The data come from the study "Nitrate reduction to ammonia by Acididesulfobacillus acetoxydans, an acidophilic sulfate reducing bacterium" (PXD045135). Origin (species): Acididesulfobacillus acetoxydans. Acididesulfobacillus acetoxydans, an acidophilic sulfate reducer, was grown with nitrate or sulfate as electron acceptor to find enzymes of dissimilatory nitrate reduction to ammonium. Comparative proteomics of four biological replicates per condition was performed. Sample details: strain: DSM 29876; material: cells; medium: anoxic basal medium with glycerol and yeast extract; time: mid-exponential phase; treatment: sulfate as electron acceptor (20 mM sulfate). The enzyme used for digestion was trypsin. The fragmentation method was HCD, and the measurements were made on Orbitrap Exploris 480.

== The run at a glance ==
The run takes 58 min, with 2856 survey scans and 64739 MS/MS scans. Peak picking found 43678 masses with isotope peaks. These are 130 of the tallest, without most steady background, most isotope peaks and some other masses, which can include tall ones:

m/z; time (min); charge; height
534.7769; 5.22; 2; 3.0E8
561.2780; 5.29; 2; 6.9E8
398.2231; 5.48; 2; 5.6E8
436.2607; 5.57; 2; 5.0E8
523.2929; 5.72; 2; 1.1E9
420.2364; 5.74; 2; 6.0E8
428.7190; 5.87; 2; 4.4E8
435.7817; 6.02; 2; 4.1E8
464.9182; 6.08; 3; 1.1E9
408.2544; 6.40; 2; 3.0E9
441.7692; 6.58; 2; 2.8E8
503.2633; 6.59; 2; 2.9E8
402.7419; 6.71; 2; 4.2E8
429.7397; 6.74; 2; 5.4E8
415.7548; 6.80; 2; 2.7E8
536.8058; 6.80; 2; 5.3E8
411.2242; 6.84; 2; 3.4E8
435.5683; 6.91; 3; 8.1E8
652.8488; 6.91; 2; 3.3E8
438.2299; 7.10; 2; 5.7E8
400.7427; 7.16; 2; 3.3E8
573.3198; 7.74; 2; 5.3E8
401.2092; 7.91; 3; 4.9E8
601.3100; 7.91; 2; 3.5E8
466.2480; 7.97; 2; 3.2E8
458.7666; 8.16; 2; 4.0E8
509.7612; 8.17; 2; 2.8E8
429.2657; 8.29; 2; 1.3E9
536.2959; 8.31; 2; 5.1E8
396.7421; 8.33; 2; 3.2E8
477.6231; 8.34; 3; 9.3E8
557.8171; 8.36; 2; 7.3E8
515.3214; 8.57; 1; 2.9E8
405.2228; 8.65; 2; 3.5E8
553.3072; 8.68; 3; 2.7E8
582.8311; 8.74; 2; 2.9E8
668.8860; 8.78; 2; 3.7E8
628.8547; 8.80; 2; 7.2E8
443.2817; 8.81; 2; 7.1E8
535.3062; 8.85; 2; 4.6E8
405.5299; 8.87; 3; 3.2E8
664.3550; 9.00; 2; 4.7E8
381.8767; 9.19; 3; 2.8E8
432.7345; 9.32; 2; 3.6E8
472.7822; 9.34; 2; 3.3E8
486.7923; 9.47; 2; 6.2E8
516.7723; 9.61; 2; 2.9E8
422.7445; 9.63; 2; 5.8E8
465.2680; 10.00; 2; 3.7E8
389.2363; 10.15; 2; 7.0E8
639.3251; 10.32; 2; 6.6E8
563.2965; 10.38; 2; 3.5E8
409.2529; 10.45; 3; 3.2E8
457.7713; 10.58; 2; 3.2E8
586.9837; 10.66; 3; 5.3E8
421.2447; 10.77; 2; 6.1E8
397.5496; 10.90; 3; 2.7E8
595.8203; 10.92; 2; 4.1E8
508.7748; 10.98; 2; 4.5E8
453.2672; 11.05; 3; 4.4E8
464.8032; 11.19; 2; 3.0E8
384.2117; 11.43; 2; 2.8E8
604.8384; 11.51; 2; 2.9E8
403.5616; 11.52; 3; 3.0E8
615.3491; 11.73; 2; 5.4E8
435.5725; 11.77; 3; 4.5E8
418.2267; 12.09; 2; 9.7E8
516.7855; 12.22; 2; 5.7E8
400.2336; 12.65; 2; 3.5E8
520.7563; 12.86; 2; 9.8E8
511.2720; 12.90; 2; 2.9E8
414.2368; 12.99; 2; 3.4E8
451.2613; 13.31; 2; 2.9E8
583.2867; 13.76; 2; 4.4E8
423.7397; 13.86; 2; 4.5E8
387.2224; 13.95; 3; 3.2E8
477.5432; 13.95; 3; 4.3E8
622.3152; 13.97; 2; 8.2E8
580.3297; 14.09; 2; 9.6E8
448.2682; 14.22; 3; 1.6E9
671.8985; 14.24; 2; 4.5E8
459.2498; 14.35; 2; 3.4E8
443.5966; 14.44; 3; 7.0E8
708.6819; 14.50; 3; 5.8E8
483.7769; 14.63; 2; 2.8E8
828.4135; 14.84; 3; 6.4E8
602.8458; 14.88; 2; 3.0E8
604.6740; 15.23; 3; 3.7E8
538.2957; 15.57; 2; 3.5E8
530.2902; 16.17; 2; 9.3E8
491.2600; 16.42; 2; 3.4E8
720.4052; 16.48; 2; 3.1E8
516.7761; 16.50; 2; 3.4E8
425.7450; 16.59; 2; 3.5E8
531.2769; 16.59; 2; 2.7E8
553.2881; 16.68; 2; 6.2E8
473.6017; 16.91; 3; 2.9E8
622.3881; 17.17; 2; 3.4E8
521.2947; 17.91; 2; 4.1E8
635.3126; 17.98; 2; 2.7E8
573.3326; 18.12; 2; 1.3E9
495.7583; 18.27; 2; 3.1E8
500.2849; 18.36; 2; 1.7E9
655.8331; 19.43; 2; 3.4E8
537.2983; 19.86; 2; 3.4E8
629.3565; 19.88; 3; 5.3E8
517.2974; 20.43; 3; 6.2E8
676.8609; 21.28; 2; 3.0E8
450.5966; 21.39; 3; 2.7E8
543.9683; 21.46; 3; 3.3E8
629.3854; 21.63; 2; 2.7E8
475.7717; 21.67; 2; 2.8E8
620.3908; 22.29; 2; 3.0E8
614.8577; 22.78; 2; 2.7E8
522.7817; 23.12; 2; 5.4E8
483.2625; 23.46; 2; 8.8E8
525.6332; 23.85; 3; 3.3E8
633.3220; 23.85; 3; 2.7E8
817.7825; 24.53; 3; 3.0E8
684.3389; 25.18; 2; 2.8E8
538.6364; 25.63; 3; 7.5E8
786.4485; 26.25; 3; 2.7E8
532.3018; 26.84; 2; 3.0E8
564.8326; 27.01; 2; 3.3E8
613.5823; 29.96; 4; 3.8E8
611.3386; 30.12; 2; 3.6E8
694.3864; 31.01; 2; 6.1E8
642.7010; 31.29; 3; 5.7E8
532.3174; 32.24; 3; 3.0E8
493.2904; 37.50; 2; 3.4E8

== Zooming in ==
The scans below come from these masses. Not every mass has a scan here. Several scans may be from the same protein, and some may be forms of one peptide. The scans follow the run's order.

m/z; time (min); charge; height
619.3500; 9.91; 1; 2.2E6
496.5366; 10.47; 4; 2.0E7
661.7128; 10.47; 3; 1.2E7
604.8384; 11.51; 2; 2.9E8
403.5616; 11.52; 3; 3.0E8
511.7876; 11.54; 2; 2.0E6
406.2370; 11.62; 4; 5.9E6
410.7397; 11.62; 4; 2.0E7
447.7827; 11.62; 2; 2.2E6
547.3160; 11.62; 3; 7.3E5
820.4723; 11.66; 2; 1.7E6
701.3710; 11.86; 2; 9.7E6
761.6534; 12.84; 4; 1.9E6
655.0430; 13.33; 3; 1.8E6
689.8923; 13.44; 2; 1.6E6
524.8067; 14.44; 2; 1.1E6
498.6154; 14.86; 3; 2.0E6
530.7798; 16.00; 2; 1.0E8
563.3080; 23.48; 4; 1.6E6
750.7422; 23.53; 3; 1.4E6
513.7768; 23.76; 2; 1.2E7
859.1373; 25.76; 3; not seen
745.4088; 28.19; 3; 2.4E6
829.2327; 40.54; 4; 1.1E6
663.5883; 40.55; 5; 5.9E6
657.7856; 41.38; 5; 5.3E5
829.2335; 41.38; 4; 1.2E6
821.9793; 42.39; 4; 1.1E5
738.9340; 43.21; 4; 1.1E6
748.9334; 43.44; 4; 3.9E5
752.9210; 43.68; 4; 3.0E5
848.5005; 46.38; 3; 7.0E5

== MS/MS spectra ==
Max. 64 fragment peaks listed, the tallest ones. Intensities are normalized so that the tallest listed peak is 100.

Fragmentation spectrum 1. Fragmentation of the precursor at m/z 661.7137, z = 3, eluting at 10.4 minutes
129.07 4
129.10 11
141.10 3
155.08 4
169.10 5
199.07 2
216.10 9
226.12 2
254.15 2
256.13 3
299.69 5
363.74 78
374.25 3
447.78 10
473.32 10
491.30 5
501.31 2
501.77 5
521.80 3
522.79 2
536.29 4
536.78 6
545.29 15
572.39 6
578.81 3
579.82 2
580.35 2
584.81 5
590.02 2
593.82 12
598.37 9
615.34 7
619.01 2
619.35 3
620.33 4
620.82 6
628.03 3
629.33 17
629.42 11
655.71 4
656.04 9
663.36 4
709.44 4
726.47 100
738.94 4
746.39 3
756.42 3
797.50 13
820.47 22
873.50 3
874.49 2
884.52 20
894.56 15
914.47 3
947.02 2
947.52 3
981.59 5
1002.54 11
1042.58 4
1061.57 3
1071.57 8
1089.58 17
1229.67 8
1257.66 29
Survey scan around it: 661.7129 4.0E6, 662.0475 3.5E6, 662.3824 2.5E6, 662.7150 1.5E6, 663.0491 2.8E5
Fragment annotation: 374.25 y3+; 473.32 y4+; 572.39 y5+; 726.47 y7+; 363.74 y7++; 797.50 y8+; 894.56 y9+; 447.78 y9++; 981.59 y10+; 491.30 y10++; 738.94 y14++; 820.47 y15++; 884.52 y16++; 590.02 y16+++; 628.03 y17+++; 216.10 b2+; 663.36 b5+; 873.50 b7+; 1002.54 b8+; 501.77 b8++; 1089.58 b9+; 545.29 b9++; 593.82 b10++; 1257.66 b11+; 629.33 b11++; 129.10 y1-H2O+; 709.44 y7-NH3+; 199.07 b2-NH3+; 1071.57 b9-H2O+; 536.29 b9-H2O++; 536.78 b9-NH3++; 584.81 b10-H2O++; 620.33 b11-H2O++; 620.82 b11-NH3++; 1229.67 a11+; 655.71 p-H2O+++; 656.04 p-NH3+++; 141.10 PA-CO internal; 155.08 PG internal; 169.10 PA internal; 226.12 APG internal; 254.15 PGV internal; 256.13 SPA internal
Proposed sequence: TNKYRPIESPAPGVVARK
Posterior probability: 99%
From: ATP synthase subunit alpha (atpA, A0A8S0W1Q7)

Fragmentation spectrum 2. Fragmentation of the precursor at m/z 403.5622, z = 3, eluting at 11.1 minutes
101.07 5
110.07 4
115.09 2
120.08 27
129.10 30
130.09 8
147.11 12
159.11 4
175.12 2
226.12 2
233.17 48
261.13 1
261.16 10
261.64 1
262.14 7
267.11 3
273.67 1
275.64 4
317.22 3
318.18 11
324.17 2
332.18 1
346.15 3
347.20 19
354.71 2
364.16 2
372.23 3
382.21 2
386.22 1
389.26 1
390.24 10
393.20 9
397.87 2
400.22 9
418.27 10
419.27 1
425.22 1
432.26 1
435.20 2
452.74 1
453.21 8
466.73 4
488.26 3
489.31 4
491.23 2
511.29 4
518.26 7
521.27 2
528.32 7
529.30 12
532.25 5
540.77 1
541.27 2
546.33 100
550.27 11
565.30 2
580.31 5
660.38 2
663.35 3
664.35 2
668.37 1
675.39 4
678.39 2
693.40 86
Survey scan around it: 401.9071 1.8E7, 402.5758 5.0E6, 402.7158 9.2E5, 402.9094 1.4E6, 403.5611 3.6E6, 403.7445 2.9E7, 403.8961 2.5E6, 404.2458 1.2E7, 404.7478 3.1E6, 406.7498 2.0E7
Fragment annotation: 147.11 y1+; 317.22 y3+; 159.11 y3++; 418.27 y4+; 546.33 y5+; 273.67 y5++; 324.17 b3+; 453.21 b4+; 550.27 b5+; 275.64 b5++; 663.35 b6+; 332.18 b6++; 129.10 y1-H2O+; 130.09 y1-NH3+; 528.32 y5-H2O+; 529.30 y5-NH3+; 435.20 b4-H2O+; 532.25 b5-H2O+; 466.73 b9-NH3++; 425.22 a4+; 346.15 HEP-H2O internal; 364.16 HEP internal; 400.22 LQTG internal; 101.07 imm(Q); 110.07 imm(H)
Proposed sequence: SVHEPLQTGLK
Posterior probability: 99%
From: ATP synthase subunit alpha (atpA, A0A8S0W1Q7)
Another precursor seems to contribute: IFGVKDK, charge 2, m/z 403.74; its peaks: 261.16 b2+; 262.14 y2+; 318.18 b3+; 390.24 y3+; 489.31 y4+; 660.38 b6+; 693.40 y6+

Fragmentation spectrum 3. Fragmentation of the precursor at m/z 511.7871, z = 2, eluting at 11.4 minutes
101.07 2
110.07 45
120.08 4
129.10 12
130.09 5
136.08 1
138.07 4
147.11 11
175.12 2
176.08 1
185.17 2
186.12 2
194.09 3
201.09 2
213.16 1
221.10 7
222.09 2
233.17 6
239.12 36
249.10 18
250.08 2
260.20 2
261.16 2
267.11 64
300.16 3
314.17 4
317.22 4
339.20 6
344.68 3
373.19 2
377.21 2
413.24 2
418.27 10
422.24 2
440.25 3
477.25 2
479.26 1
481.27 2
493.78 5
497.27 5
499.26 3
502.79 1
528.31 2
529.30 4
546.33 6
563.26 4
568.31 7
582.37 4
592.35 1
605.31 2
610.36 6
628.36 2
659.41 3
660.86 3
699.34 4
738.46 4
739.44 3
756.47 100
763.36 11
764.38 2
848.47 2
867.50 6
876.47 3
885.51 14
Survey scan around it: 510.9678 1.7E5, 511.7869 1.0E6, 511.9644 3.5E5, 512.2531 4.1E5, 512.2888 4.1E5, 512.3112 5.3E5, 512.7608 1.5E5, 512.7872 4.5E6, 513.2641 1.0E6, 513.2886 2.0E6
Compared with scan 2, this peptide measures about 186.11 Da lighter. The two peak together, so the shorter may have broken off the longer in the ion source. Recurring here: scan 2's y1+, y3+, y4+ and y5+. Shifted by that mass: that scan's b4+ to 267.11 (b2+ here), b6+ to 477.25 (b4+ here).
Fragment annotation: 147.11 y1+; 260.20 y2+; 317.22 y3+; 418.27 y4+; 546.33 y5+; 659.41 y6+; 756.47 y7+; 885.51 y8+; 267.11 b2+; 477.25 b4+; 605.31 b5+; 876.47 b8+; 129.10 y1-H2O+; 130.09 y1-NH3+; 528.31 y5-H2O+; 529.30 y5-NH3+; 738.46 y7-H2O+; 739.44 y7-NH3+; 867.50 y8-H2O+; 249.10 b2-H2O+; 344.68 b6-H2O++; 373.19 b7-H2O++; 239.12 a2+; 848.47 a8+; 502.79 p-H2O++; 339.20 PLQ internal; 440.25 PLQT internal; 497.27 PLQTG internal; 610.36 PLQTGL internal; 101.07 imm(Q); 110.07 imm(H)
Proposed sequence: HEPLQTGLK
Posterior probability: 99%
From: ATP synthase subunit alpha (atpA, A0A8S0W1Q7)

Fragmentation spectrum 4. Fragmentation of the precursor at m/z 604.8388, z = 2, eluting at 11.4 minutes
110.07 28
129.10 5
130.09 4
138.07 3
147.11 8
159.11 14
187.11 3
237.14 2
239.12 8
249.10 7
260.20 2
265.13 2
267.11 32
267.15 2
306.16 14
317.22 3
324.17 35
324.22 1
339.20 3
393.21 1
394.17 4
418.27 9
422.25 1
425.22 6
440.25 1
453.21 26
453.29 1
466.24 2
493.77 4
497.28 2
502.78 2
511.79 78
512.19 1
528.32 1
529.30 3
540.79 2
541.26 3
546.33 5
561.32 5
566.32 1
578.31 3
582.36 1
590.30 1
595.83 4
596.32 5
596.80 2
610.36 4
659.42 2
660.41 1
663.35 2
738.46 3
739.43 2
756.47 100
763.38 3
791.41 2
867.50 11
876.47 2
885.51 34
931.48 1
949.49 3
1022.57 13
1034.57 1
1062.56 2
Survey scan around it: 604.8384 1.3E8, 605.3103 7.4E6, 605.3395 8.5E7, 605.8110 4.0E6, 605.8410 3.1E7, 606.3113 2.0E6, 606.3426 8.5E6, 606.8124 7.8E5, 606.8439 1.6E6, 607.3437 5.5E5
Same neutral mass as scan 2, at another charge and at about the same time. Recurring here: that scan's b3+, b4+, b6+, y1+, y3+, y4+ and y5+.
Fragment annotation: 147.11 y1+; 260.20 y2+; 317.22 y3+; 418.27 y4+; 546.33 y5+; 659.42 y6+; 756.47 y7+; 885.51 y8+; 1022.57 y9+; 511.79 y9++; 561.32 y10++; 187.11 b2+; 324.17 b3+; 453.21 b4+; 663.35 b6+; 791.41 b7+; 949.49 b9+; 1062.56 b10+; 129.10 y1-H2O+; 130.09 y1-NH3+; 528.32 y5-H2O+; 529.30 y5-NH3+; 738.46 y7-H2O+; 867.50 y8-H2O+; 502.78 y9-H2O++; 306.16 b3-H2O+; 466.24 b9-H2O++; 159.11 a2+; 425.22 a4+; 1034.57 a10+; 595.83 p-H2O++; 596.32 p-NH3++; 237.14 VH internal; 239.12 HE-CO internal; 249.10 HE-H2O internal; 267.11 HE internal; 339.20 PLQ internal; 497.28 PLQTG internal; 610.36 PLQTGL internal; 110.07 imm(H)
Proposed sequence: SVHEPLQTGLK
Posterior probability: 99%
From: ATP synthase subunit alpha (atpA, A0A8S0W1Q7)

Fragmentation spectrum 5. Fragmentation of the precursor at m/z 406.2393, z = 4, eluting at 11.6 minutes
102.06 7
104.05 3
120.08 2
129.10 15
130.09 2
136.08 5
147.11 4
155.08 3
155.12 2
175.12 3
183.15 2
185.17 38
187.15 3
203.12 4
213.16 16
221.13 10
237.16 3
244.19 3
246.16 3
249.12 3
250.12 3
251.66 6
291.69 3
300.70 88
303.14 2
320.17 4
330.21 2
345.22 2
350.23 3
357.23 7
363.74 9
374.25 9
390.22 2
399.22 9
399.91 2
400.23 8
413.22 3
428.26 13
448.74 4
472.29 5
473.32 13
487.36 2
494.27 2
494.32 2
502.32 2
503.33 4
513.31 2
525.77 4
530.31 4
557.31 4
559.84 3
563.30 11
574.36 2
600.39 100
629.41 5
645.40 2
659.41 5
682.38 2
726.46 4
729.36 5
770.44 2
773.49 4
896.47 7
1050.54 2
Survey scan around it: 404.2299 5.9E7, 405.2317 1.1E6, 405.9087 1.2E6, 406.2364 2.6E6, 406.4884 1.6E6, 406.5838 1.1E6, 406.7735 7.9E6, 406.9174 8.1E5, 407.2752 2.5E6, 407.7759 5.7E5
Fragment annotation: 147.11 y1+; 374.25 y3+; 473.32 y4+; 237.16 y4++; 629.41 y6+; 726.46 y7+; 363.74 y7++; 320.17 b2+; 530.31 b4+; 413.22 b7++; 896.47 b8+; 448.74 b8++; 1050.54 b10+; 525.77 b10++; 129.10 y1-H2O+; 130.09 y1-NH3+; 357.23 y3-NH3+; 303.14 b2-NH3+; 399.22 b3-H2O+; 502.32 a4+; 102.06 imm(E); 136.08 imm(Y)
Proposed sequence: YRPIES(-h2o)PAPGVVARK
Posterior probability: 45%
Close rivals: YRPIE(-h2o)SPAPGVVARK (40%)
These differ only in where the modification sits.
From: ATP synthase subunit alpha (atpA, A0A8S0W1Q7)

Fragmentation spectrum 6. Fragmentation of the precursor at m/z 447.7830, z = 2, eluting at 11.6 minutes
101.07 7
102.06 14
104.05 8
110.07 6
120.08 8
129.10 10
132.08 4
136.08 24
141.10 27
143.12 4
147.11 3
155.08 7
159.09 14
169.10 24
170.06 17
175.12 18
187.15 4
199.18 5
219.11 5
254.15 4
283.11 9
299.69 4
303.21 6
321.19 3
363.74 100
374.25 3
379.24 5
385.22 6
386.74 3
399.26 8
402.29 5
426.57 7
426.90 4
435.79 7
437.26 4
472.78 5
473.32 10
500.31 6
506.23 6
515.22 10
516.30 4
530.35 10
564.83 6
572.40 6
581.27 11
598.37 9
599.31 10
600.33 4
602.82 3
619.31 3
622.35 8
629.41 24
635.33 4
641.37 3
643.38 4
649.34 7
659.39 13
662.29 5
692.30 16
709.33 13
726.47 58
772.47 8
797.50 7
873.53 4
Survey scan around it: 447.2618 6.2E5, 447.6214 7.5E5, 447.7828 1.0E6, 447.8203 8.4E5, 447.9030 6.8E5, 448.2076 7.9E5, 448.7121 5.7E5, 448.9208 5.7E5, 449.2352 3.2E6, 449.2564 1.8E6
Against scan 1, the neutral mass is about 1088.57 Da lighter. The peaks in common include that scan's y3+, y4+, y7+, y7++ and y8+. Shifted by that mass: that scan's b11+ to 169.10 (b2+ here).
Fragment annotation: 147.11 y1+; 303.21 y2+; 374.25 y3+; 473.32 y4+; 629.41 y6+; 726.47 y7+; 363.74 y7++; 797.50 y8+; 399.26 y8++; 169.10 b2+; 129.10 y1-H2O+; 141.10 a2+; 155.08 PG internal; 254.15 PGV internal
Proposed sequence: PAPGVVARK
Posterior probability: 99%
From: ATP synthase subunit alpha (atpA, A0A8S0W1Q7)

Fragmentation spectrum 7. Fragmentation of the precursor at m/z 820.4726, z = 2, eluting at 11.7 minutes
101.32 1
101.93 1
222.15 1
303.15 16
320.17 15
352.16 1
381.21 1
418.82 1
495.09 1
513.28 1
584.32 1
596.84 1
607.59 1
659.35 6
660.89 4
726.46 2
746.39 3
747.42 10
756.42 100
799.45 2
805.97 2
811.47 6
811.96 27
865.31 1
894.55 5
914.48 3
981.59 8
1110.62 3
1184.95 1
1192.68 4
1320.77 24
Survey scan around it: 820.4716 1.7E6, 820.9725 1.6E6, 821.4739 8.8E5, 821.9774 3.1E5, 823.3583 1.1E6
Against scan 1, the neutral mass is about 343.19 Da lighter. The peaks in common include scan 1's y7+, y9+ and y10+. Shifted by that mass: scan 1's b5+ to 320.17 (b2+ here), b8+ to 659.35 (b5+ here), b9+ to 746.39 (b6+ here), b11+ to 914.48 (b8+ here).
Fragment annotation: 726.46 y7+; 894.55 y9+; 981.59 y10+; 1110.62 y11+; 1320.77 y13+; 660.89 y13++; 320.17 b2+; 659.35 b5+; 746.39 b6+; 914.48 b8+; 584.32 b11++; 747.42 b14++; 303.15 b2-NH3+; 513.28 b4-NH3+; 811.47 p-H2O++; 811.96 p-NH3++
Proposed sequence: YRPIESPAPGVVARK
Posterior probability: 99%
From: ATP synthase subunit alpha (atpA, A0A8S0W1Q7)

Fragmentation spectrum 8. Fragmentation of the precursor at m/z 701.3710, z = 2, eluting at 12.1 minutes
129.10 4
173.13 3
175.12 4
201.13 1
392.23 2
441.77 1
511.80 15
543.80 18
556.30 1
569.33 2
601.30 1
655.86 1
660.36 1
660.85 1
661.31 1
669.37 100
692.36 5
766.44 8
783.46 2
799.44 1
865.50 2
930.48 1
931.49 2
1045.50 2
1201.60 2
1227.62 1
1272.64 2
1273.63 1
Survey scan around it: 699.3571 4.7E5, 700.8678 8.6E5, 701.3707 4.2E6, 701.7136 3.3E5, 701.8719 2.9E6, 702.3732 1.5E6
Fragment annotation: 175.12 y1+; 783.46 y7+; 392.23 y7++; 441.77 y8++; 543.80 y10++; 1201.60 y11+; 601.30 y11++; 201.13 b2+; 1227.62 b12+; 556.30 y5-NH3+; 669.37 y6-NH3+; 766.44 y7-NH3+; 865.50 y8-NH3+; 511.80 y10-CH4SO++; 173.13 a2+; 692.36 p-H2O++
Proposed sequence: SIDGM(ox)VPIGRGQR
Posterior probability: 90%
From: ATP synthase subunit alpha (atpA, A0A8S0W1Q7)

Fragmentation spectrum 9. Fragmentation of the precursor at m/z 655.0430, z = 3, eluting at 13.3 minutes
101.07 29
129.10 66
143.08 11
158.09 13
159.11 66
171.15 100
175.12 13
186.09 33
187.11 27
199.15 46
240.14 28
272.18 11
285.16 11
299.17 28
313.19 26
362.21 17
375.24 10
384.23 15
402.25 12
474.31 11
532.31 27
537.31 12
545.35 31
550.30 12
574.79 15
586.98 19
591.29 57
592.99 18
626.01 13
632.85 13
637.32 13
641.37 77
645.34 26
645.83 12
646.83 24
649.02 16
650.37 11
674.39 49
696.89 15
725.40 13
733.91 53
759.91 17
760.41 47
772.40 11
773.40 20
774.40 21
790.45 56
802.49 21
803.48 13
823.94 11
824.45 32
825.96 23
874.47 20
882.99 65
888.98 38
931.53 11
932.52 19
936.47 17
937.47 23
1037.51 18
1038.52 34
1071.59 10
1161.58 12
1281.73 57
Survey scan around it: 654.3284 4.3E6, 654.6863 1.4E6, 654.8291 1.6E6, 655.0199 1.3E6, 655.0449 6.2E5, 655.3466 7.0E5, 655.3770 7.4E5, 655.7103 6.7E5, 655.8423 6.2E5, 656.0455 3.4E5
Fragment annotation: 362.21 y3+; 1071.59 y10+; 1281.73 y12+; 641.37 y12++; 733.91 y14++; 790.45 y15++; 825.96 y16++; 882.99 y17++; 932.52 y18++; 199.15 b2+; 313.19 b3+; 384.23 b4+; 129.10 y1-H2O+; 632.85 y12-NH3++; 696.89 y13-NH3++; 725.40 y14-NH3++; 874.47 y17-NH3++; 537.31 b6-NH3+; 171.15 a2+; 285.16 VNA internal; 299.17 NAL internal; 550.30 PID(-h2o)GKG internal; 101.07 imm(Q)
Proposed sequence: VVNALGQPID(-h2o)GKGEIKTNK
Posterior probability: 20%
Close rivals: VVNALGQPIDGKGE(-h2o)IKTNK (15%)
These differ only in where the modification sits.
From: ATP synthase subunit alpha (atpA, A0A8S0W1Q7), if the peptide is right

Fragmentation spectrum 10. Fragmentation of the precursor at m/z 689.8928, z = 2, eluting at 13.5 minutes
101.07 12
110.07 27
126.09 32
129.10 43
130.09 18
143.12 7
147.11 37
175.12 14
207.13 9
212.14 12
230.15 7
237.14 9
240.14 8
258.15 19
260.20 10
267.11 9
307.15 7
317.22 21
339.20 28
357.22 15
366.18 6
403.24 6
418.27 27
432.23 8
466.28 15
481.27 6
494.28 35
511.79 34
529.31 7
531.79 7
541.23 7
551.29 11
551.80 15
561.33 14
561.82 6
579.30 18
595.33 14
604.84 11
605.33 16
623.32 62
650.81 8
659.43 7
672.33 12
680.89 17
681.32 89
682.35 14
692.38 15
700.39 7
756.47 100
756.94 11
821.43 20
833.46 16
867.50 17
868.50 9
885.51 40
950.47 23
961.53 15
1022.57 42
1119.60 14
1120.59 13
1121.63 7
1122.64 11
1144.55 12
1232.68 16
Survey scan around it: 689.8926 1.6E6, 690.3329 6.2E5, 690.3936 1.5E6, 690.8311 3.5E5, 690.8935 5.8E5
Relative to scan 2, this peptide measures about 170.11 Da heavier. Recurring here: scan 2's y1+, y3+ and y4+. Moved by the same mass: that scan's b3+ to 494.28 (b4+ here), b4+ to 623.32 (b5+ here), b6+ to 833.46 (b7+ here).
Fragment annotation: 147.11 y1+; 260.20 y2+; 317.22 y3+; 418.27 y4+; 659.43 y6+; 756.47 y7+; 885.51 y8+; 1022.57 y9+; 511.79 y9++; 1121.63 y10+; 561.33 y10++; 604.84 y11++; 258.15 b2+; 357.22 b3+; 494.28 b4+; 623.32 b5+; 833.46 b7+; 961.53 b8+; 481.27 b8++; 531.79 b9++; 1119.60 b10+; 1232.68 b11+; 129.10 y1-H2O+; 130.09 y1-NH3+; 529.31 y5-NH3+; 867.50 y8-H2O+; 868.50 y8-NH3+; 240.14 b2-H2O+; 339.20 b3-H2O+; 551.29 b10-H2O++; 551.80 b10-NH3++; 143.12 a1+; 230.15 a2+; 466.28 a4+; 595.33 a5+; 680.89 p-H2O++; 237.14 VH internal; 267.11 HE internal; 366.18 VHE internal; 101.07 imm(Q); 110.07 imm(H); 126.09 imm(K(ac)-NH3)
Proposed sequence: K(ac)SVHEPLQTGLK
Posterior probability: 95%
From: ATP synthase subunit alpha (atpA, A0A8S0W1Q7)

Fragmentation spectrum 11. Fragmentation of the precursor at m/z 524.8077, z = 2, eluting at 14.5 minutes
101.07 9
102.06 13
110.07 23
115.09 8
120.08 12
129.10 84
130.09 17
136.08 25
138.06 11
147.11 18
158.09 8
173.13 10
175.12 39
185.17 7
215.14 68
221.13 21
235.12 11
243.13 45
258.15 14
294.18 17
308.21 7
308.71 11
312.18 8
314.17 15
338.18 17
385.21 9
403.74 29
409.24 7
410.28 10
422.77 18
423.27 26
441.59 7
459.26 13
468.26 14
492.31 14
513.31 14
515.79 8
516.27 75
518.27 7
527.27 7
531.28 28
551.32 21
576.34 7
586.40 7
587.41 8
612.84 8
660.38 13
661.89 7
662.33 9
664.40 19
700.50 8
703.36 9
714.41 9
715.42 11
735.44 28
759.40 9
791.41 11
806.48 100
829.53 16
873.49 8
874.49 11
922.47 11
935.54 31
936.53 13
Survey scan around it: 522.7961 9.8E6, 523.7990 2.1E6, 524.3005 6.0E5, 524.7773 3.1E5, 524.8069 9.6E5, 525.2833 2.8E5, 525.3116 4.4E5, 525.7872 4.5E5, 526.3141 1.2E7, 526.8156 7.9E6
Fragment annotation: 147.11 y1+; 294.18 y2+; 551.32 y4+; 664.40 y5+; 735.44 y6+; 806.48 y7+; 403.74 y7++; 468.26 y8++; 243.13 b2+; 314.17 b3+; 385.21 b4+; 129.10 y1-H2O+; 130.09 y1-NH3+; 459.26 y8-H2O++; 215.14 a2+; 102.06 imm(E); 120.08 imm(F)
Proposed sequence: LEAAIKEFK
Posterior probability: 99%
From: ATP synthase subunit alpha (atpA, A0A8S0W1Q7)

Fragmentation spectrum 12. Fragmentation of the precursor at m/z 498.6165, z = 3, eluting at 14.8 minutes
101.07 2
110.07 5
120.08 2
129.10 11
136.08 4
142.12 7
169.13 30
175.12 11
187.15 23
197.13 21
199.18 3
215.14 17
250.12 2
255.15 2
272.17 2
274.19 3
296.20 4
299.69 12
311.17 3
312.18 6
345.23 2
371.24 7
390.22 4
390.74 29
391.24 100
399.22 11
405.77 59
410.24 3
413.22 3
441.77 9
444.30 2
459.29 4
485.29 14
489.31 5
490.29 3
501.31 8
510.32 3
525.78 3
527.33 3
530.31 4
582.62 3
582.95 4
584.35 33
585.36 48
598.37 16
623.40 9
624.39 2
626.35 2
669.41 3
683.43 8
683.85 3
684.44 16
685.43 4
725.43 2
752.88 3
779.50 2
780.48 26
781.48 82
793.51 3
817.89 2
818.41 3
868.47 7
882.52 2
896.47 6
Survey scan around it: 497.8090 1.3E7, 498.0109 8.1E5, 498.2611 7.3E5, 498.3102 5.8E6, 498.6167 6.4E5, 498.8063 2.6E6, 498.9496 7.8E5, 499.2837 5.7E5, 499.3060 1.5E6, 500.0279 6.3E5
Fragment annotation: 175.12 y1+; 345.23 y3+; 444.30 y4+; 501.31 y5+; 598.37 y6+; 299.69 y6++; 669.41 y7+; 530.31 b4+; 413.22 b7++; 896.47 b8+; 525.78 b10++; 868.47 a8+; 136.08 imm(Y)
Proposed sequence: YRPIES(-h2o)PAPGVVAR
Posterior probability: 20%
Close rivals: YRPIE(-h2o)SPAPGVVAR (15%)
These differ only in where the modification sits.
From: ATP synthase subunit alpha (atpA, A0A8S0W1Q7), if the peptide is right

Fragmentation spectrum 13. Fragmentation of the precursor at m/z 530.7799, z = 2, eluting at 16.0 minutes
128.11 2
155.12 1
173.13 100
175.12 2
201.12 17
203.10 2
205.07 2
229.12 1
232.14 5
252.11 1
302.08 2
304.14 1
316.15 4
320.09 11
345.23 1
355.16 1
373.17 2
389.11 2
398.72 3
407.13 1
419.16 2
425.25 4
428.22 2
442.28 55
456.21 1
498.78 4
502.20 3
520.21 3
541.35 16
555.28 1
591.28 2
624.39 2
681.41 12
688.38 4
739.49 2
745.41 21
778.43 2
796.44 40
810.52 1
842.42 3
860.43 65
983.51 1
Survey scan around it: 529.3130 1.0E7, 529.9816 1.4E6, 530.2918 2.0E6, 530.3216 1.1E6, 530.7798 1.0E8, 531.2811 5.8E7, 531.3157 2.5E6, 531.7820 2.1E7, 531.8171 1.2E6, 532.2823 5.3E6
Compared with scan 8, this peptide measures about 341.18 Da lighter. Shared peaks include that scan's b2+ and y1+. Shifted by that mass: that scan's y7+ to 442.28 (y4+ here), y11+ to 860.43 (y8+ here).
Fragment annotation: 175.12 y1+; 232.14 y2+; 345.23 y3+; 442.28 y4+; 541.35 y5+; 688.38 y6+; 745.41 y7+; 860.43 y8+; 201.12 b2+; 316.15 b3+; 373.17 b4+; 520.21 b5+; 425.25 y4-NH3+; 624.39 y6-CH4SO+; 681.41 y7-CH4SO+; 796.44 y8-CH4SO+; 842.42 y8-H2O+; 355.16 b4-H2O+; 456.21 b5-CH4SO+; 502.20 b5-H2O+; 555.28 b6-CH4SO+; 173.13 a2+; 498.78 p-CH4SO++; 205.07 GM(ox) internal; 229.12 ID internal; 304.14 GM(ox)V internal; 320.09 DGM(ox) internal; 419.16 DGM(ox)V internal
Proposed sequence: SIDGM(ox)VPIGR
Posterior probability: 99%
From: ATP synthase subunit alpha (atpA, A0A8S0W1Q7)

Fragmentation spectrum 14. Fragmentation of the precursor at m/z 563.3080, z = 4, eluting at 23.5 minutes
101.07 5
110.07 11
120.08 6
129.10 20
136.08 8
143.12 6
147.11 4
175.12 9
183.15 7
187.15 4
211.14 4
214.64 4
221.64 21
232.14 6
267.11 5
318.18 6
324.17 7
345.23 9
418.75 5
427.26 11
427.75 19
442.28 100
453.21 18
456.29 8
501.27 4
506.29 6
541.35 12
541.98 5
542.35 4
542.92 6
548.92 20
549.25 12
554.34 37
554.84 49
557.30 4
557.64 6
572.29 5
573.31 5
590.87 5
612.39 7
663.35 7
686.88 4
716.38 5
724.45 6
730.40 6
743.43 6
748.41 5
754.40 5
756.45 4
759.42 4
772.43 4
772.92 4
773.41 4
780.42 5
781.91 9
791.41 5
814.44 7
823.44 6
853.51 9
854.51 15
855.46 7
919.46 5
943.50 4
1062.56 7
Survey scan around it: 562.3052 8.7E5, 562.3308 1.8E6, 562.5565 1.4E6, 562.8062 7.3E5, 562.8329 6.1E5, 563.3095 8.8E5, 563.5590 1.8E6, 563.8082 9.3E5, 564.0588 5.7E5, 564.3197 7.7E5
Compared with scan 13, the neutral mass is about 1189.66 Da heavier. The peaks in common include scan 13's y1+, y2+, y3+, y4+ and y5+.
Fragment annotation: 175.12 y1+; 232.14 y2+; 345.23 y3+; 442.28 y4+; 221.64 y4++; 541.35 y5+; 730.40 y14++; 324.17 b3+; 453.21 b4+; 663.35 b6+; 791.41 b7+; 1062.56 b10+; 781.91 b15++; 773.41 b7-H2O+; 686.88 b13-H2O++; 772.92 b15-H2O++; 101.07 imm(Q); 110.07 imm(H)
Proposed sequence: SVHEPLQTGLKSIDGM(ox)VPIGR
Posterior probability: 99%
From: ATP synthase subunit alpha (atpA, A0A8S0W1Q7)

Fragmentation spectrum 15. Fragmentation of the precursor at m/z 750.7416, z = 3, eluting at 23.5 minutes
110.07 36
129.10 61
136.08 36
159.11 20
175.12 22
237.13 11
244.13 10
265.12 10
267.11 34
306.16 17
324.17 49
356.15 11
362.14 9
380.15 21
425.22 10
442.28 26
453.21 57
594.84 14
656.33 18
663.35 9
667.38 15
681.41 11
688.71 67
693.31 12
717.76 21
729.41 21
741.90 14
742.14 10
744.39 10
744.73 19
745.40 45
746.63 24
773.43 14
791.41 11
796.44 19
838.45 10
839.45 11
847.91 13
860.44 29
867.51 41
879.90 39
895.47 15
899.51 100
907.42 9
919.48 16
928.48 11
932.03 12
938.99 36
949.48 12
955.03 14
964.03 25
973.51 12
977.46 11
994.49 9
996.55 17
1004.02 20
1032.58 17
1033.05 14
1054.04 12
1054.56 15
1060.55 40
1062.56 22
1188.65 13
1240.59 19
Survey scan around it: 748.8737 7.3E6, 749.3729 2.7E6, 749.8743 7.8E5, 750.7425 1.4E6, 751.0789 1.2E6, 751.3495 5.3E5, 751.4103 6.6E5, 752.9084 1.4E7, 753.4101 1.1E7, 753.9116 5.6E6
Same neutral mass as scan 14, in a different charge state and at about the same time. Shared peaks include scan 14's b3+, b4+, b6+, b7+, b10+, y1+ and y4+.
Fragment annotation: 175.12 y1+; 442.28 y4+; 745.40 y7+; 860.44 y8+; 973.51 y9+; 1060.55 y10+; 1188.65 y11+; 594.84 y11++; 899.51 y17++; 964.03 y18++; 688.71 y19+++; 324.17 b3+; 453.21 b4+; 663.35 b6+; 791.41 b7+; 949.48 b9+; 1062.56 b10+; 681.41 y7-CH4SO+; 796.44 y8-CH4SO+; 996.55 y10-CH4SO+; 867.51 y17-CH4SO++; 932.03 y18-CH4SO++; 955.03 y18-H2O++; 306.16 b3-H2O+; 159.11 a2+; 425.22 a4+; 744.73 p-H2O+++; 267.11 HE internal; 110.07 imm(H)
Proposed sequence: SVHEPLQTGLKSIDGM(ox)VPIGR
Posterior probability: 99%
From: ATP synthase subunit alpha (atpA, A0A8S0W1Q7)

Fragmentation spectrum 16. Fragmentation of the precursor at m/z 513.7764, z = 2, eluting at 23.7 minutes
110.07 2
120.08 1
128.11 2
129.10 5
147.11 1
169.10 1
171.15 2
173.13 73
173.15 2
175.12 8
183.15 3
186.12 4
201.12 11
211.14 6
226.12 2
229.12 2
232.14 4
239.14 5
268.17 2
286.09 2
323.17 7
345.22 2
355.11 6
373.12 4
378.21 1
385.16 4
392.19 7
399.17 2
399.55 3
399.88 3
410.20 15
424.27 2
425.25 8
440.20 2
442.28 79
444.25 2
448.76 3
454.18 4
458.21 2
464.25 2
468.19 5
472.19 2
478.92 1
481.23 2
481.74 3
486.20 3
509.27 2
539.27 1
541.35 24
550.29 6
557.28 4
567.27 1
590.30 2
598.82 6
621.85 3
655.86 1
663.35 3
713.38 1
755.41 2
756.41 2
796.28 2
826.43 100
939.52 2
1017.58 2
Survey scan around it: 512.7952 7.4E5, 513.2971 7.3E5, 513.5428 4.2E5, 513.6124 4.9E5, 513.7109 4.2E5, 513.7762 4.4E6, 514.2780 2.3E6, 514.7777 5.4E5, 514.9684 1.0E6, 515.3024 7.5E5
Compared with scan 13, this peptide measures about 34.01 Da lighter. The peaks in common include that scan's b2+, y1+, y2+, y3+, y4+ and y5+. Shifted by that mass: scan 13's b5+ to 486.20, y8+ to 826.43.
Fragment annotation: 175.12 y1+; 232.14 y2+; 345.22 y3+; 442.28 y4+; 541.35 y5+; 826.43 y8+; 939.52 y9+; 201.12 b2+; 486.20 b5+; 424.27 y4-H2O+; 425.25 y4-NH3+; 468.19 b5-H2O+; 567.27 b6-H2O+; 173.13 a2+; 458.21 a5+; 183.15 PI-CO internal; 211.14 PI internal; 268.17 PIG internal; 286.09 D(-h2o)GM internal; 385.16 D(-h2o)GMV internal; 399.17 ID(-h2o)GM internal
Proposed sequence: SID(-h2o)GMVPIGR
Posterior probability: 85%
From: ATP synthase subunit alpha (atpA, A0A8S0W1Q7)

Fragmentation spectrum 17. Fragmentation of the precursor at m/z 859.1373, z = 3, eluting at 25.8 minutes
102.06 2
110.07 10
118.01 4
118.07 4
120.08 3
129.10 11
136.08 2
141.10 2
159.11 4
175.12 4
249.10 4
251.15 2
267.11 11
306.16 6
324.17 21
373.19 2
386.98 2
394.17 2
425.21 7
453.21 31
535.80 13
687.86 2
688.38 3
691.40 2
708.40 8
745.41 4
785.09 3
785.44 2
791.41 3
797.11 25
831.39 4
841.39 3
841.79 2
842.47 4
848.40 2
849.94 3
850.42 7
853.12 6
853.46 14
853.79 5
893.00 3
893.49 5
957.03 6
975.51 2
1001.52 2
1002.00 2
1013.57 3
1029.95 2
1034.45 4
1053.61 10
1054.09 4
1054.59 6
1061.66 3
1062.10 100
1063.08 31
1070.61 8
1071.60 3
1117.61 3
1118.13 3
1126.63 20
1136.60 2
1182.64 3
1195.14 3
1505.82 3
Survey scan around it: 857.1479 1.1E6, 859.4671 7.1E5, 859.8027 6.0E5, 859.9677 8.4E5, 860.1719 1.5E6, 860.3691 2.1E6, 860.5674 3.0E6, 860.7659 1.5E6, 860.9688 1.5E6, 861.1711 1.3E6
Relative to scan 2, the neutral mass is about 1366.73 Da heavier. Shared peaks include scan 2's b3+ and b4+. Moved by the same mass, divided by the ion's charge: that scan's y3++ to 842.47 (y16++ here), y5++ to 957.03 (y18++ here).
Fragment annotation: 175.12 y1+; 1013.57 y9+; 1070.61 y10+; 535.80 y10++; 842.47 y16++; 893.00 y17++; 957.03 y18++; 1062.10 y20++; 1126.63 y21++; 1195.14 y22++; 797.11 y22+++; 324.17 b3+; 453.21 b4+; 791.41 b7+; 1505.82 b14+; 1117.61 y21-H2O++; 306.16 b3-H2O+; 159.11 a2+; 425.21 a4+; 853.12 p-H2O+++; 853.46 p-NH3+++; 249.10 HE-H2O internal; 267.11 HE internal; 102.06 imm(E); 110.07 imm(H)
Proposed sequence: SVHEPLQTGLKSIDGMVPIGRGQR
Posterior probability: 90%
From: ATP synthase subunit alpha (atpA, A0A8S0W1Q7)

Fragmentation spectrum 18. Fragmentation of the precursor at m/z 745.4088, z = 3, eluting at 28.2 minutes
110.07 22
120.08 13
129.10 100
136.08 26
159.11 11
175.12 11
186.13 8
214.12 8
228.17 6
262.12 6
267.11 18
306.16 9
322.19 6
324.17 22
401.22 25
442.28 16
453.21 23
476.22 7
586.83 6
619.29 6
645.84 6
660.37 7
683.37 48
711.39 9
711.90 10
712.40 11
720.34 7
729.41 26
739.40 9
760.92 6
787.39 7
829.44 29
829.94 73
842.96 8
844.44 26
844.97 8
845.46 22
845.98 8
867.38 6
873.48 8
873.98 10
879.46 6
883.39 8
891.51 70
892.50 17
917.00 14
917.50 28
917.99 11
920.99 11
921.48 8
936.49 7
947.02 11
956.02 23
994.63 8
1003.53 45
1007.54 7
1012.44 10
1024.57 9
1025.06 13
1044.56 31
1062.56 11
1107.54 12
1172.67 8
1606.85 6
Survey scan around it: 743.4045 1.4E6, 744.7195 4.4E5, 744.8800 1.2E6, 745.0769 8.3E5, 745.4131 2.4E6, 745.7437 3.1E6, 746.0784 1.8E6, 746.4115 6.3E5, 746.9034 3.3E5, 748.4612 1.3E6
Compared with scan 14, the neutral mass is about 16.00 Da lighter. The peaks in common include that scan's b3+, b4+, b10+, y1+ and y4+.
Fragment annotation: 175.12 y1+; 442.28 y4+; 729.41 y7+; 844.44 y8+; 1044.56 y10+; 1172.67 y11+; 586.83 y11++; 891.51 y17++; 956.02 y18++; 1024.57 y19++; 683.37 y19+++; 324.17 b3+; 453.21 b4+; 1062.56 b10+; 947.02 y18-H2O++; 306.16 b3-H2O+; 936.49 b18-H2O++; 159.11 a2+; 739.40 p-H2O+++; 110.07 imm(H)
Proposed sequence: SVHEPLQTGLKSIDGMVPIGR
Posterior probability: 90%
From: ATP synthase subunit alpha (atpA, A0A8S0W1Q7)

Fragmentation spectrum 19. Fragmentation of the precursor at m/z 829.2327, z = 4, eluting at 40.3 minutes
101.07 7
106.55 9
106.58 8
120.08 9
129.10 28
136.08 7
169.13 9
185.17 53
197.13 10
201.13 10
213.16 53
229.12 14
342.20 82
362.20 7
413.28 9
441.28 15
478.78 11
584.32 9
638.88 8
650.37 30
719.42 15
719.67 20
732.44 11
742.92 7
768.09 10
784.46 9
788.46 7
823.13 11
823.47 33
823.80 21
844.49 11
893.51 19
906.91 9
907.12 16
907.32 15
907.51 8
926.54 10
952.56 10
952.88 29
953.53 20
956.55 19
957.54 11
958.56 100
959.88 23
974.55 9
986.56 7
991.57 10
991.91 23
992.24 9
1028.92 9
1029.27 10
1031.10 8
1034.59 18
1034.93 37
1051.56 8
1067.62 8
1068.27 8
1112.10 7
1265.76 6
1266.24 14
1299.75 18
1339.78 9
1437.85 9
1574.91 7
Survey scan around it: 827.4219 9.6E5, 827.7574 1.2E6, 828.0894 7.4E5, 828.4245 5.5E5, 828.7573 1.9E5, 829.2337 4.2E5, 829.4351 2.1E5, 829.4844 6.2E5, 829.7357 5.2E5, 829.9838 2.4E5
Fragment annotation: 362.20 y3+; 732.44 y6+; 974.55 y9+; 1299.75 y12+; 650.37 y12++; 742.92 y14++; 958.56 y28+++; 991.57 y29+++; 1034.59 y30+++; 1067.62 y31+++; 213.16 b2+; 342.20 b3+; 441.28 b4+; 823.47 b16++; 129.10 y1-H2O+; 956.55 y9-H2O+; 957.54 y9-NH3+; 478.78 y9-H2O++; 185.17 a2+; 413.28 a4+; 169.13 VP-CO internal; 197.13 VP internal; 201.13 VE-CO internal; 229.12 VE internal; 101.07 imm(Q); 991.91 y29+++ iso1; 1034.93 y30+++ iso1
Proposed sequence: IVEVPVGEALIGRVVNALGQPIDGKGEIKTNK
Posterior probability: 90%
From: ATP synthase subunit alpha (atpA, A0A8S0W1Q7)

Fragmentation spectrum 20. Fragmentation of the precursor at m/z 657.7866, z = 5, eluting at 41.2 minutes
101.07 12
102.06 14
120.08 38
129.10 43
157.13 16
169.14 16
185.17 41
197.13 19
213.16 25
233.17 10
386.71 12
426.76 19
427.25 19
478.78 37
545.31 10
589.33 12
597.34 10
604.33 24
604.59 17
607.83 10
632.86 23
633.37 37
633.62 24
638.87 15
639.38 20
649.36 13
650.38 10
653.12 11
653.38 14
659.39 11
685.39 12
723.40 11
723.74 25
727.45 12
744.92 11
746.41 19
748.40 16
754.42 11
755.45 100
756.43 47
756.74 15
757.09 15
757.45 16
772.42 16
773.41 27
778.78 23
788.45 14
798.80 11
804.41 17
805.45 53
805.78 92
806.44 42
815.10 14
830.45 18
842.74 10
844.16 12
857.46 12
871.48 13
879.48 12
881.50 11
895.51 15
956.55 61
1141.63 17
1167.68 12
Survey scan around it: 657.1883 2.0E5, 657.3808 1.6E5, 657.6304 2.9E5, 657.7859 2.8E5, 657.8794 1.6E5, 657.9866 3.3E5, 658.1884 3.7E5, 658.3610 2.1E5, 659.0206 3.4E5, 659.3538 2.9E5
Fragment annotation: 746.41 y7+; 956.55 y9+; 478.78 y9++; 1141.63 y11+; 1167.68 y23++; 778.78 y23+++; 844.16 y25+++; 755.45 b7+; 426.76 b8++; 129.10 y1-H2O+; 101.07 imm(Q); 102.06 imm(E)
Proposed sequence: TGRIVEVPVGEALIGRVVNALGQPIDGKGEIK
Posterior probability: 60%
From: ATP synthase subunit alpha (atpA, A0A8S0W1Q7), if the peptide is right

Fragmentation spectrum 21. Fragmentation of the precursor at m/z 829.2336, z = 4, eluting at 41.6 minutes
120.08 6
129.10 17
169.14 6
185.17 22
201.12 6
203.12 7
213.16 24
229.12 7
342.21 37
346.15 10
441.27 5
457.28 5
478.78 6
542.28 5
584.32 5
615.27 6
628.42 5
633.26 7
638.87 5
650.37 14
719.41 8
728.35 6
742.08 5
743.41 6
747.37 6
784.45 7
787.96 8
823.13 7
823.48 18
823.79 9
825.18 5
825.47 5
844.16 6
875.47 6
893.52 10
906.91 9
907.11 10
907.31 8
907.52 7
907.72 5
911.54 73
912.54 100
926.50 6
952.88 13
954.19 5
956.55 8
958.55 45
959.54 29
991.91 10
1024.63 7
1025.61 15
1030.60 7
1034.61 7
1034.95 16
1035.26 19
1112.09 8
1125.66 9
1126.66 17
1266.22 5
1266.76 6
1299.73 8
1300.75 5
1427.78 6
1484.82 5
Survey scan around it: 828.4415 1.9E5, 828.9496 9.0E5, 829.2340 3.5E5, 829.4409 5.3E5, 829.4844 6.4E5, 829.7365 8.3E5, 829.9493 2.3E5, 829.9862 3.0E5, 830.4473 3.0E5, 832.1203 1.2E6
The same precursor as scan 19. The peaks in common include scan 19's b2+, b3+, b4+, b16++, y12+, y12++ and y28+++.
Fragment annotation: 1299.73 y12+; 650.37 y12++; 1427.78 y13+; 1484.82 y14+; 958.55 y28+++; 213.16 b2+; 342.21 b3+; 441.27 b4+; 823.48 b16++; 129.10 y1-H2O+; 956.55 y9-H2O+; 478.78 y9-H2O++; 185.17 a2+
Proposed sequence: IVEVPVGEALIGRVVNALGQPIDGKGEIKTNK
Posterior probability: 60%
From: ATP synthase subunit alpha (atpA, A0A8S0W1Q7), if the peptide is right

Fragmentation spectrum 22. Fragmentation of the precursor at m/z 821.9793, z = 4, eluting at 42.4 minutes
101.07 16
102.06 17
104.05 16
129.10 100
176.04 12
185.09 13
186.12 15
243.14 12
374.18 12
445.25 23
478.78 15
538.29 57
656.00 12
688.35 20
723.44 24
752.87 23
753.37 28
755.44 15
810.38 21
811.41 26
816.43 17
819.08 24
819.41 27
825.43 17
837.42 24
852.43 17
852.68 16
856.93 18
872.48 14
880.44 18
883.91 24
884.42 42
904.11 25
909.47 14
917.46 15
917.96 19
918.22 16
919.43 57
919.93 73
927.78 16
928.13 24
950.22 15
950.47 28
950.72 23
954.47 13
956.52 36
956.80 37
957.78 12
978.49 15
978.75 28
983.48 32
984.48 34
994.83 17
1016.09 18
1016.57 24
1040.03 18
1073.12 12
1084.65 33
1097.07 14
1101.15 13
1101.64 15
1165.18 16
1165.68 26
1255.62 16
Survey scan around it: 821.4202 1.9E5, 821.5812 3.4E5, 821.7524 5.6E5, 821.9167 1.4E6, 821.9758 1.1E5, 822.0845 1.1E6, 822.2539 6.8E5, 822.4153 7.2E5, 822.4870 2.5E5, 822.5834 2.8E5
Fragment annotation: 956.52 y9+; 478.78 y9++; 755.44 b7+; 1016.09 b20++; 1101.15 b22++; 1165.18 b23++; 129.10 y1-H2O+; 101.07 imm(Q); 102.06 imm(E); 1165.68 b23++ iso1
Proposed sequence: TGRIVEVPVGEALIGRVVNALGQPIDGKGEIK
Posterior probability: 60%
From: ATP synthase subunit alpha (atpA, A0A8S0W1Q7), if the peptide is right

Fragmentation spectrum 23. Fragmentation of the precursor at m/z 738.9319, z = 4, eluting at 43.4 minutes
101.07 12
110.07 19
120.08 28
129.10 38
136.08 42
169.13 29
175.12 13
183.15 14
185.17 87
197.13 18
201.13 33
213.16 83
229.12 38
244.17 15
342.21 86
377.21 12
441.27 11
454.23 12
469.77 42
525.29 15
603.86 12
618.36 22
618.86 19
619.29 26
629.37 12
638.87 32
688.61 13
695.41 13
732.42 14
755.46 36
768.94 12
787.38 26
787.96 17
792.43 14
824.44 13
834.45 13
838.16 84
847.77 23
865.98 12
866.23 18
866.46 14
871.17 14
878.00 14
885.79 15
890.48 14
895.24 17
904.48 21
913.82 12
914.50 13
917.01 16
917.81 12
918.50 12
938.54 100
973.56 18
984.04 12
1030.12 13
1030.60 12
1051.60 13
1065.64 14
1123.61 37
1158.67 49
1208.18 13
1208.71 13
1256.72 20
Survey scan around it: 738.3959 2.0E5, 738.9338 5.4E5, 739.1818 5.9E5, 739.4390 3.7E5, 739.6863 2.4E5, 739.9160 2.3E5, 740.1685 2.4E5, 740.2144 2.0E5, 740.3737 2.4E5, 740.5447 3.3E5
Fragment annotation: 938.54 y9+; 469.77 y9++; 1123.61 y11+; 618.86 y12++; 917.01 y18++; 973.56 y19++; 1030.12 y20++; 1065.64 y21++; 1158.67 y23++; 1208.18 y24++; 1256.72 y25++; 838.16 y25+++; 871.17 y26+++; 213.16 b2+; 342.21 b3+; 441.27 b4+; 129.10 y1-H2O+; 525.29 y10-NH3++; 185.17 a2+; 169.13 VP-CO internal; 197.13 VP internal; 201.13 VE-CO internal; 229.12 VE internal; 454.23 PVGEA internal; 101.07 imm(Q)
Proposed sequence: IVEVPVGEALIGRVVNALGQPID(-h2o)GKGEIK
Posterior probability: 25%
Close rivals: IVEVPVGEALIGRVVNALGQPIDGKGE(-h2o)IK (15%)
These differ only in where the modification sits.
From: ATP synthase subunit alpha (atpA, A0A8S0W1Q7), if the peptide is right

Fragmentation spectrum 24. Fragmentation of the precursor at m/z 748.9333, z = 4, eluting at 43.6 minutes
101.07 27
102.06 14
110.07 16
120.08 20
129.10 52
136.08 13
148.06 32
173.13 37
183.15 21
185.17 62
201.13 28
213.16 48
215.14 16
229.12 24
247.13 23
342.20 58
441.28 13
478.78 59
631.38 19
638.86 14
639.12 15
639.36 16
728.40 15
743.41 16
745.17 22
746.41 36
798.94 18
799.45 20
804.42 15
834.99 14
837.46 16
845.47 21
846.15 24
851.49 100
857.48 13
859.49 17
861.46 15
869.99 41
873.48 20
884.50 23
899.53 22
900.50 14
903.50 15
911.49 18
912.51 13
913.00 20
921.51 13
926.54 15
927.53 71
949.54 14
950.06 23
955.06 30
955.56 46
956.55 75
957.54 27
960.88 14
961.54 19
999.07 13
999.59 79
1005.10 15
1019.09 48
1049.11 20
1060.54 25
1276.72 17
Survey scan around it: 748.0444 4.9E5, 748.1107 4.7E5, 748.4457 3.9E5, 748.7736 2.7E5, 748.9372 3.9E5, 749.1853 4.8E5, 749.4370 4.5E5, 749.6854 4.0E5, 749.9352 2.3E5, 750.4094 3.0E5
Fragment annotation: 631.38 y6+; 746.41 y7+; 859.49 y8+; 956.55 y9+; 478.78 y9++; 1276.72 y25++; 851.49 y25+++; 884.50 y26+++; 927.53 y27+++; 213.16 b2+; 342.20 b3+; 441.28 b4+; 869.99 b17++; 926.54 b18++; 955.06 b19++; 1019.09 b20++; 949.54 b28+++; 129.10 y1-H2O+; 728.40 y7-H2O+; 185.17 a2+; 201.13 VE-CO internal; 229.12 VE internal; 101.07 imm(Q); 102.06 imm(E)
Proposed sequence: IVEVPVGEALIGRVVNALGQPIDGKGEIK with a sodium ion in place of a proton (+21.982 Da); the site is not settled
Posterior probability: 40%
From: ATP synthase subunit alpha (atpA, A0A8S0W1Q7), if the peptide is right

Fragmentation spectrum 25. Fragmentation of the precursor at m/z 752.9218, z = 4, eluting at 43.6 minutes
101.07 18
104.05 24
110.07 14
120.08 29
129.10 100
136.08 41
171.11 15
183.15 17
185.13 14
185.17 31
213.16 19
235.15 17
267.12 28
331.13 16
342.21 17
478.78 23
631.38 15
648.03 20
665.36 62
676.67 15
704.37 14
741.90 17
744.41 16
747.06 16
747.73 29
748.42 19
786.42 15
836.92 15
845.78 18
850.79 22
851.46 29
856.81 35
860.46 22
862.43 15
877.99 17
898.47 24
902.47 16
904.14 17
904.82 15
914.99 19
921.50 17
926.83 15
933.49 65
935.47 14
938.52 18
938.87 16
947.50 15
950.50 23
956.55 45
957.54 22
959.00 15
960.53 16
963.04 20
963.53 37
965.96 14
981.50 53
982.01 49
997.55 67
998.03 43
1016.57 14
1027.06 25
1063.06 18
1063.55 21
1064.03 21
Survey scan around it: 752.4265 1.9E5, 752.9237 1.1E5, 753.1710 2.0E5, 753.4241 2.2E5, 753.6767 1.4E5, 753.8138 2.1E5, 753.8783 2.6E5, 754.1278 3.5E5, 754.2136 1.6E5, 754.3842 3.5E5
Fragment annotation: 956.55 y9+; 478.78 y9++; 856.81 y25+++; 213.16 b2+; 342.21 b3+; 877.99 b17++; 963.04 b19++; 1027.06 b20++; 129.10 y1-H2O+; 185.17 a2+; 748.42 p-H2O++++; 101.07 imm(Q); 963.53 b19++ iso1
Proposed sequence: IVEVPVGEALIGRVVNALGQPIDGKGEIK with a calcium ion in place of two protons (+37.947 Da) (unlocalised)
Posterior probability: 40%
From: ATP synthase subunit alpha (atpA, A0A8S0W1Q7), if the peptide is right

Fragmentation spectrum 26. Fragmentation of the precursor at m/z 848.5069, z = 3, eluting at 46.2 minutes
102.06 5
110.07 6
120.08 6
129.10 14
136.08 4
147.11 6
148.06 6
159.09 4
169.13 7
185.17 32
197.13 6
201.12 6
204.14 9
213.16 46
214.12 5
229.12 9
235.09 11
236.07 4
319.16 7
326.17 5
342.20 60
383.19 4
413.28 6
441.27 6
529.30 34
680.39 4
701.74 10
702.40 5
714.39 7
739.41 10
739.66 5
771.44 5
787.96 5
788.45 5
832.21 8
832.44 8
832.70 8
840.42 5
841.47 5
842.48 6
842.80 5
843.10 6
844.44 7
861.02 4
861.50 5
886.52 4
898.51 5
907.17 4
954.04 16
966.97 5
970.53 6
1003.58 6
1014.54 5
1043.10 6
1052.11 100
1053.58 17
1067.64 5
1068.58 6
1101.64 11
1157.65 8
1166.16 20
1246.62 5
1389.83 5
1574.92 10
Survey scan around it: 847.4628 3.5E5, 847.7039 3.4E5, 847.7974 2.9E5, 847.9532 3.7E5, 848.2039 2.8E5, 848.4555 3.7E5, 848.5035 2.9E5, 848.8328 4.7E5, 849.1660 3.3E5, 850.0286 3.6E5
Compared with scan 19, this peptide measures about 770.40 Da lighter. Shared peaks include that scan's b2+, b3+ and b4+.
Fragment annotation: 147.11 y1+; 204.14 y2+; 319.16 y3+; 529.30 y5+; 714.39 y7+; 898.51 y9+; 861.02 y17++; 954.04 y19++; 1003.58 y20++; 1052.11 y21++; 1101.64 y22++; 1166.16 y23++; 213.16 b2+; 342.20 b3+; 441.27 b4+; 129.10 y1-H2O+; 1043.10 y21-H2O++; 1157.65 y23-NH3++; 185.17 a2+; 413.28 a4+; 842.48 p-H2O+++; 169.13 VP-CO internal; 197.13 VP internal; 201.12 VE-CO internal; 229.12 VE internal; 383.19 PVGE internal; 102.06 imm(E)
Proposed sequence: IVEVPVGEALIGRVVNALGQPIDGK
Posterior probability: 90%
From: ATP synthase subunit alpha (atpA, A0A8S0W1Q7)

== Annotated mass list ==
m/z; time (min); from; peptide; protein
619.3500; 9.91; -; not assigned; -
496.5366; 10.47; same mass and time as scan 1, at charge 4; TNKYRPIESPAPGVVARK; atpA
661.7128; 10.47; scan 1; TNKYRPIESPAPGVVARK; atpA
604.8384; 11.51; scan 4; SVHEPLQTGLK; atpA
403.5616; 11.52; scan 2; SVHEPLQTGLK; atpA
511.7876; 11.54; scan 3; HEPLQTGLK; atpA
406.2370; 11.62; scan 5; YRPIES(-h2o)PAPGVVARK (site uncertain); atpA
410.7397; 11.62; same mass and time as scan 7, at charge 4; YRPIESPAPGVVARK; atpA
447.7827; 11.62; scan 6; PAPGVVARK; atpA
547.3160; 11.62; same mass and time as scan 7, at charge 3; YRPIESPAPGVVARK; atpA
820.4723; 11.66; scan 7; YRPIESPAPGVVARK; atpA
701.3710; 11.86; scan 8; SIDGM(ox)VPIGRGQR; atpA
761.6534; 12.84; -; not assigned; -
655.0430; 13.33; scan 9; VVNALGQPID(-h2o)GKGEIKTNK (only a guess); atpA, if the peptide is right
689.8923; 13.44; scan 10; K(ac)SVHEPLQTGLK; atpA
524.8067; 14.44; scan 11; LEAAIKEFK; atpA
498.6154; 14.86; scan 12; YRPIES(-h2o)PAPGVVAR (only a guess); atpA, if the peptide is right
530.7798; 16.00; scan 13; SIDGM(ox)VPIGR; atpA
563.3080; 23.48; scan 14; SVHEPLQTGLKSIDGM(ox)VPIGR; atpA
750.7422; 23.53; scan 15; SVHEPLQTGLKSIDGM(ox)VPIGR; atpA
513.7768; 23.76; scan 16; SID(-h2o)GMVPIGR; atpA
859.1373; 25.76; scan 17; SVHEPLQTGLKSIDGMVPIGRGQR; atpA
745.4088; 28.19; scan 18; SVHEPLQTGLKSIDGMVPIGR; atpA
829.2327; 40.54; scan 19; IVEVPVGEALIGRVVNALGQPIDGKGEIKTNK; atpA
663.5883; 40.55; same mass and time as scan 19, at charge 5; IVEVPVGEALIGRVVNALGQPIDGKGEIKTNK; atpA
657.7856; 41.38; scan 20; TGRIVEVPVGEALIGRVVNALGQPIDGKGEIK (uncertain); atpA, if the peptide is right
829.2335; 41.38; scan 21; IVEVPVGEALIGRVVNALGQPIDGKGEIKTNK (uncertain); atpA, if the peptide is right
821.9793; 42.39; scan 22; TGRIVEVPVGEALIGRVVNALGQPIDGKGEIK (uncertain); atpA, if the peptide is right
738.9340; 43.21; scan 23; IVEVPVGEALIGRVVNALGQPID(-h2o)GKGEIK (only a guess); atpA, if the peptide is right
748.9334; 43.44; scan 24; IVEVPVGEALIGRVVNALGQPIDGKGEIK and a sodium ion in place of a proton (+21.982 Da), position not fixed by the fragments (only a guess); atpA, if the peptide is right
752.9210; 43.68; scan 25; IVEVPVGEALIGRVVNALGQPIDGKGEIK + a calcium ion in place of two protons (+37.947 Da) (site open) (only a guess); atpA, if the peptide is right
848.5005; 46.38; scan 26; IVEVPVGEALIGRVVNALGQPIDGK; atpA

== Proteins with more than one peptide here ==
- Scans 1, 2, 3, 4, 5, 6, 7, 8, 10, 11, 13, 14, 15, 16, 17, 18, 19 and 26: 13 peptides of ATP synthase subunit alpha (atpA, A0A8S0W1Q7). These scans cover residues 99-169 and 494-502 of its 507 residues. Scans 9, 12, 20, 21, 22, 23, 24 and 25 may belong here too.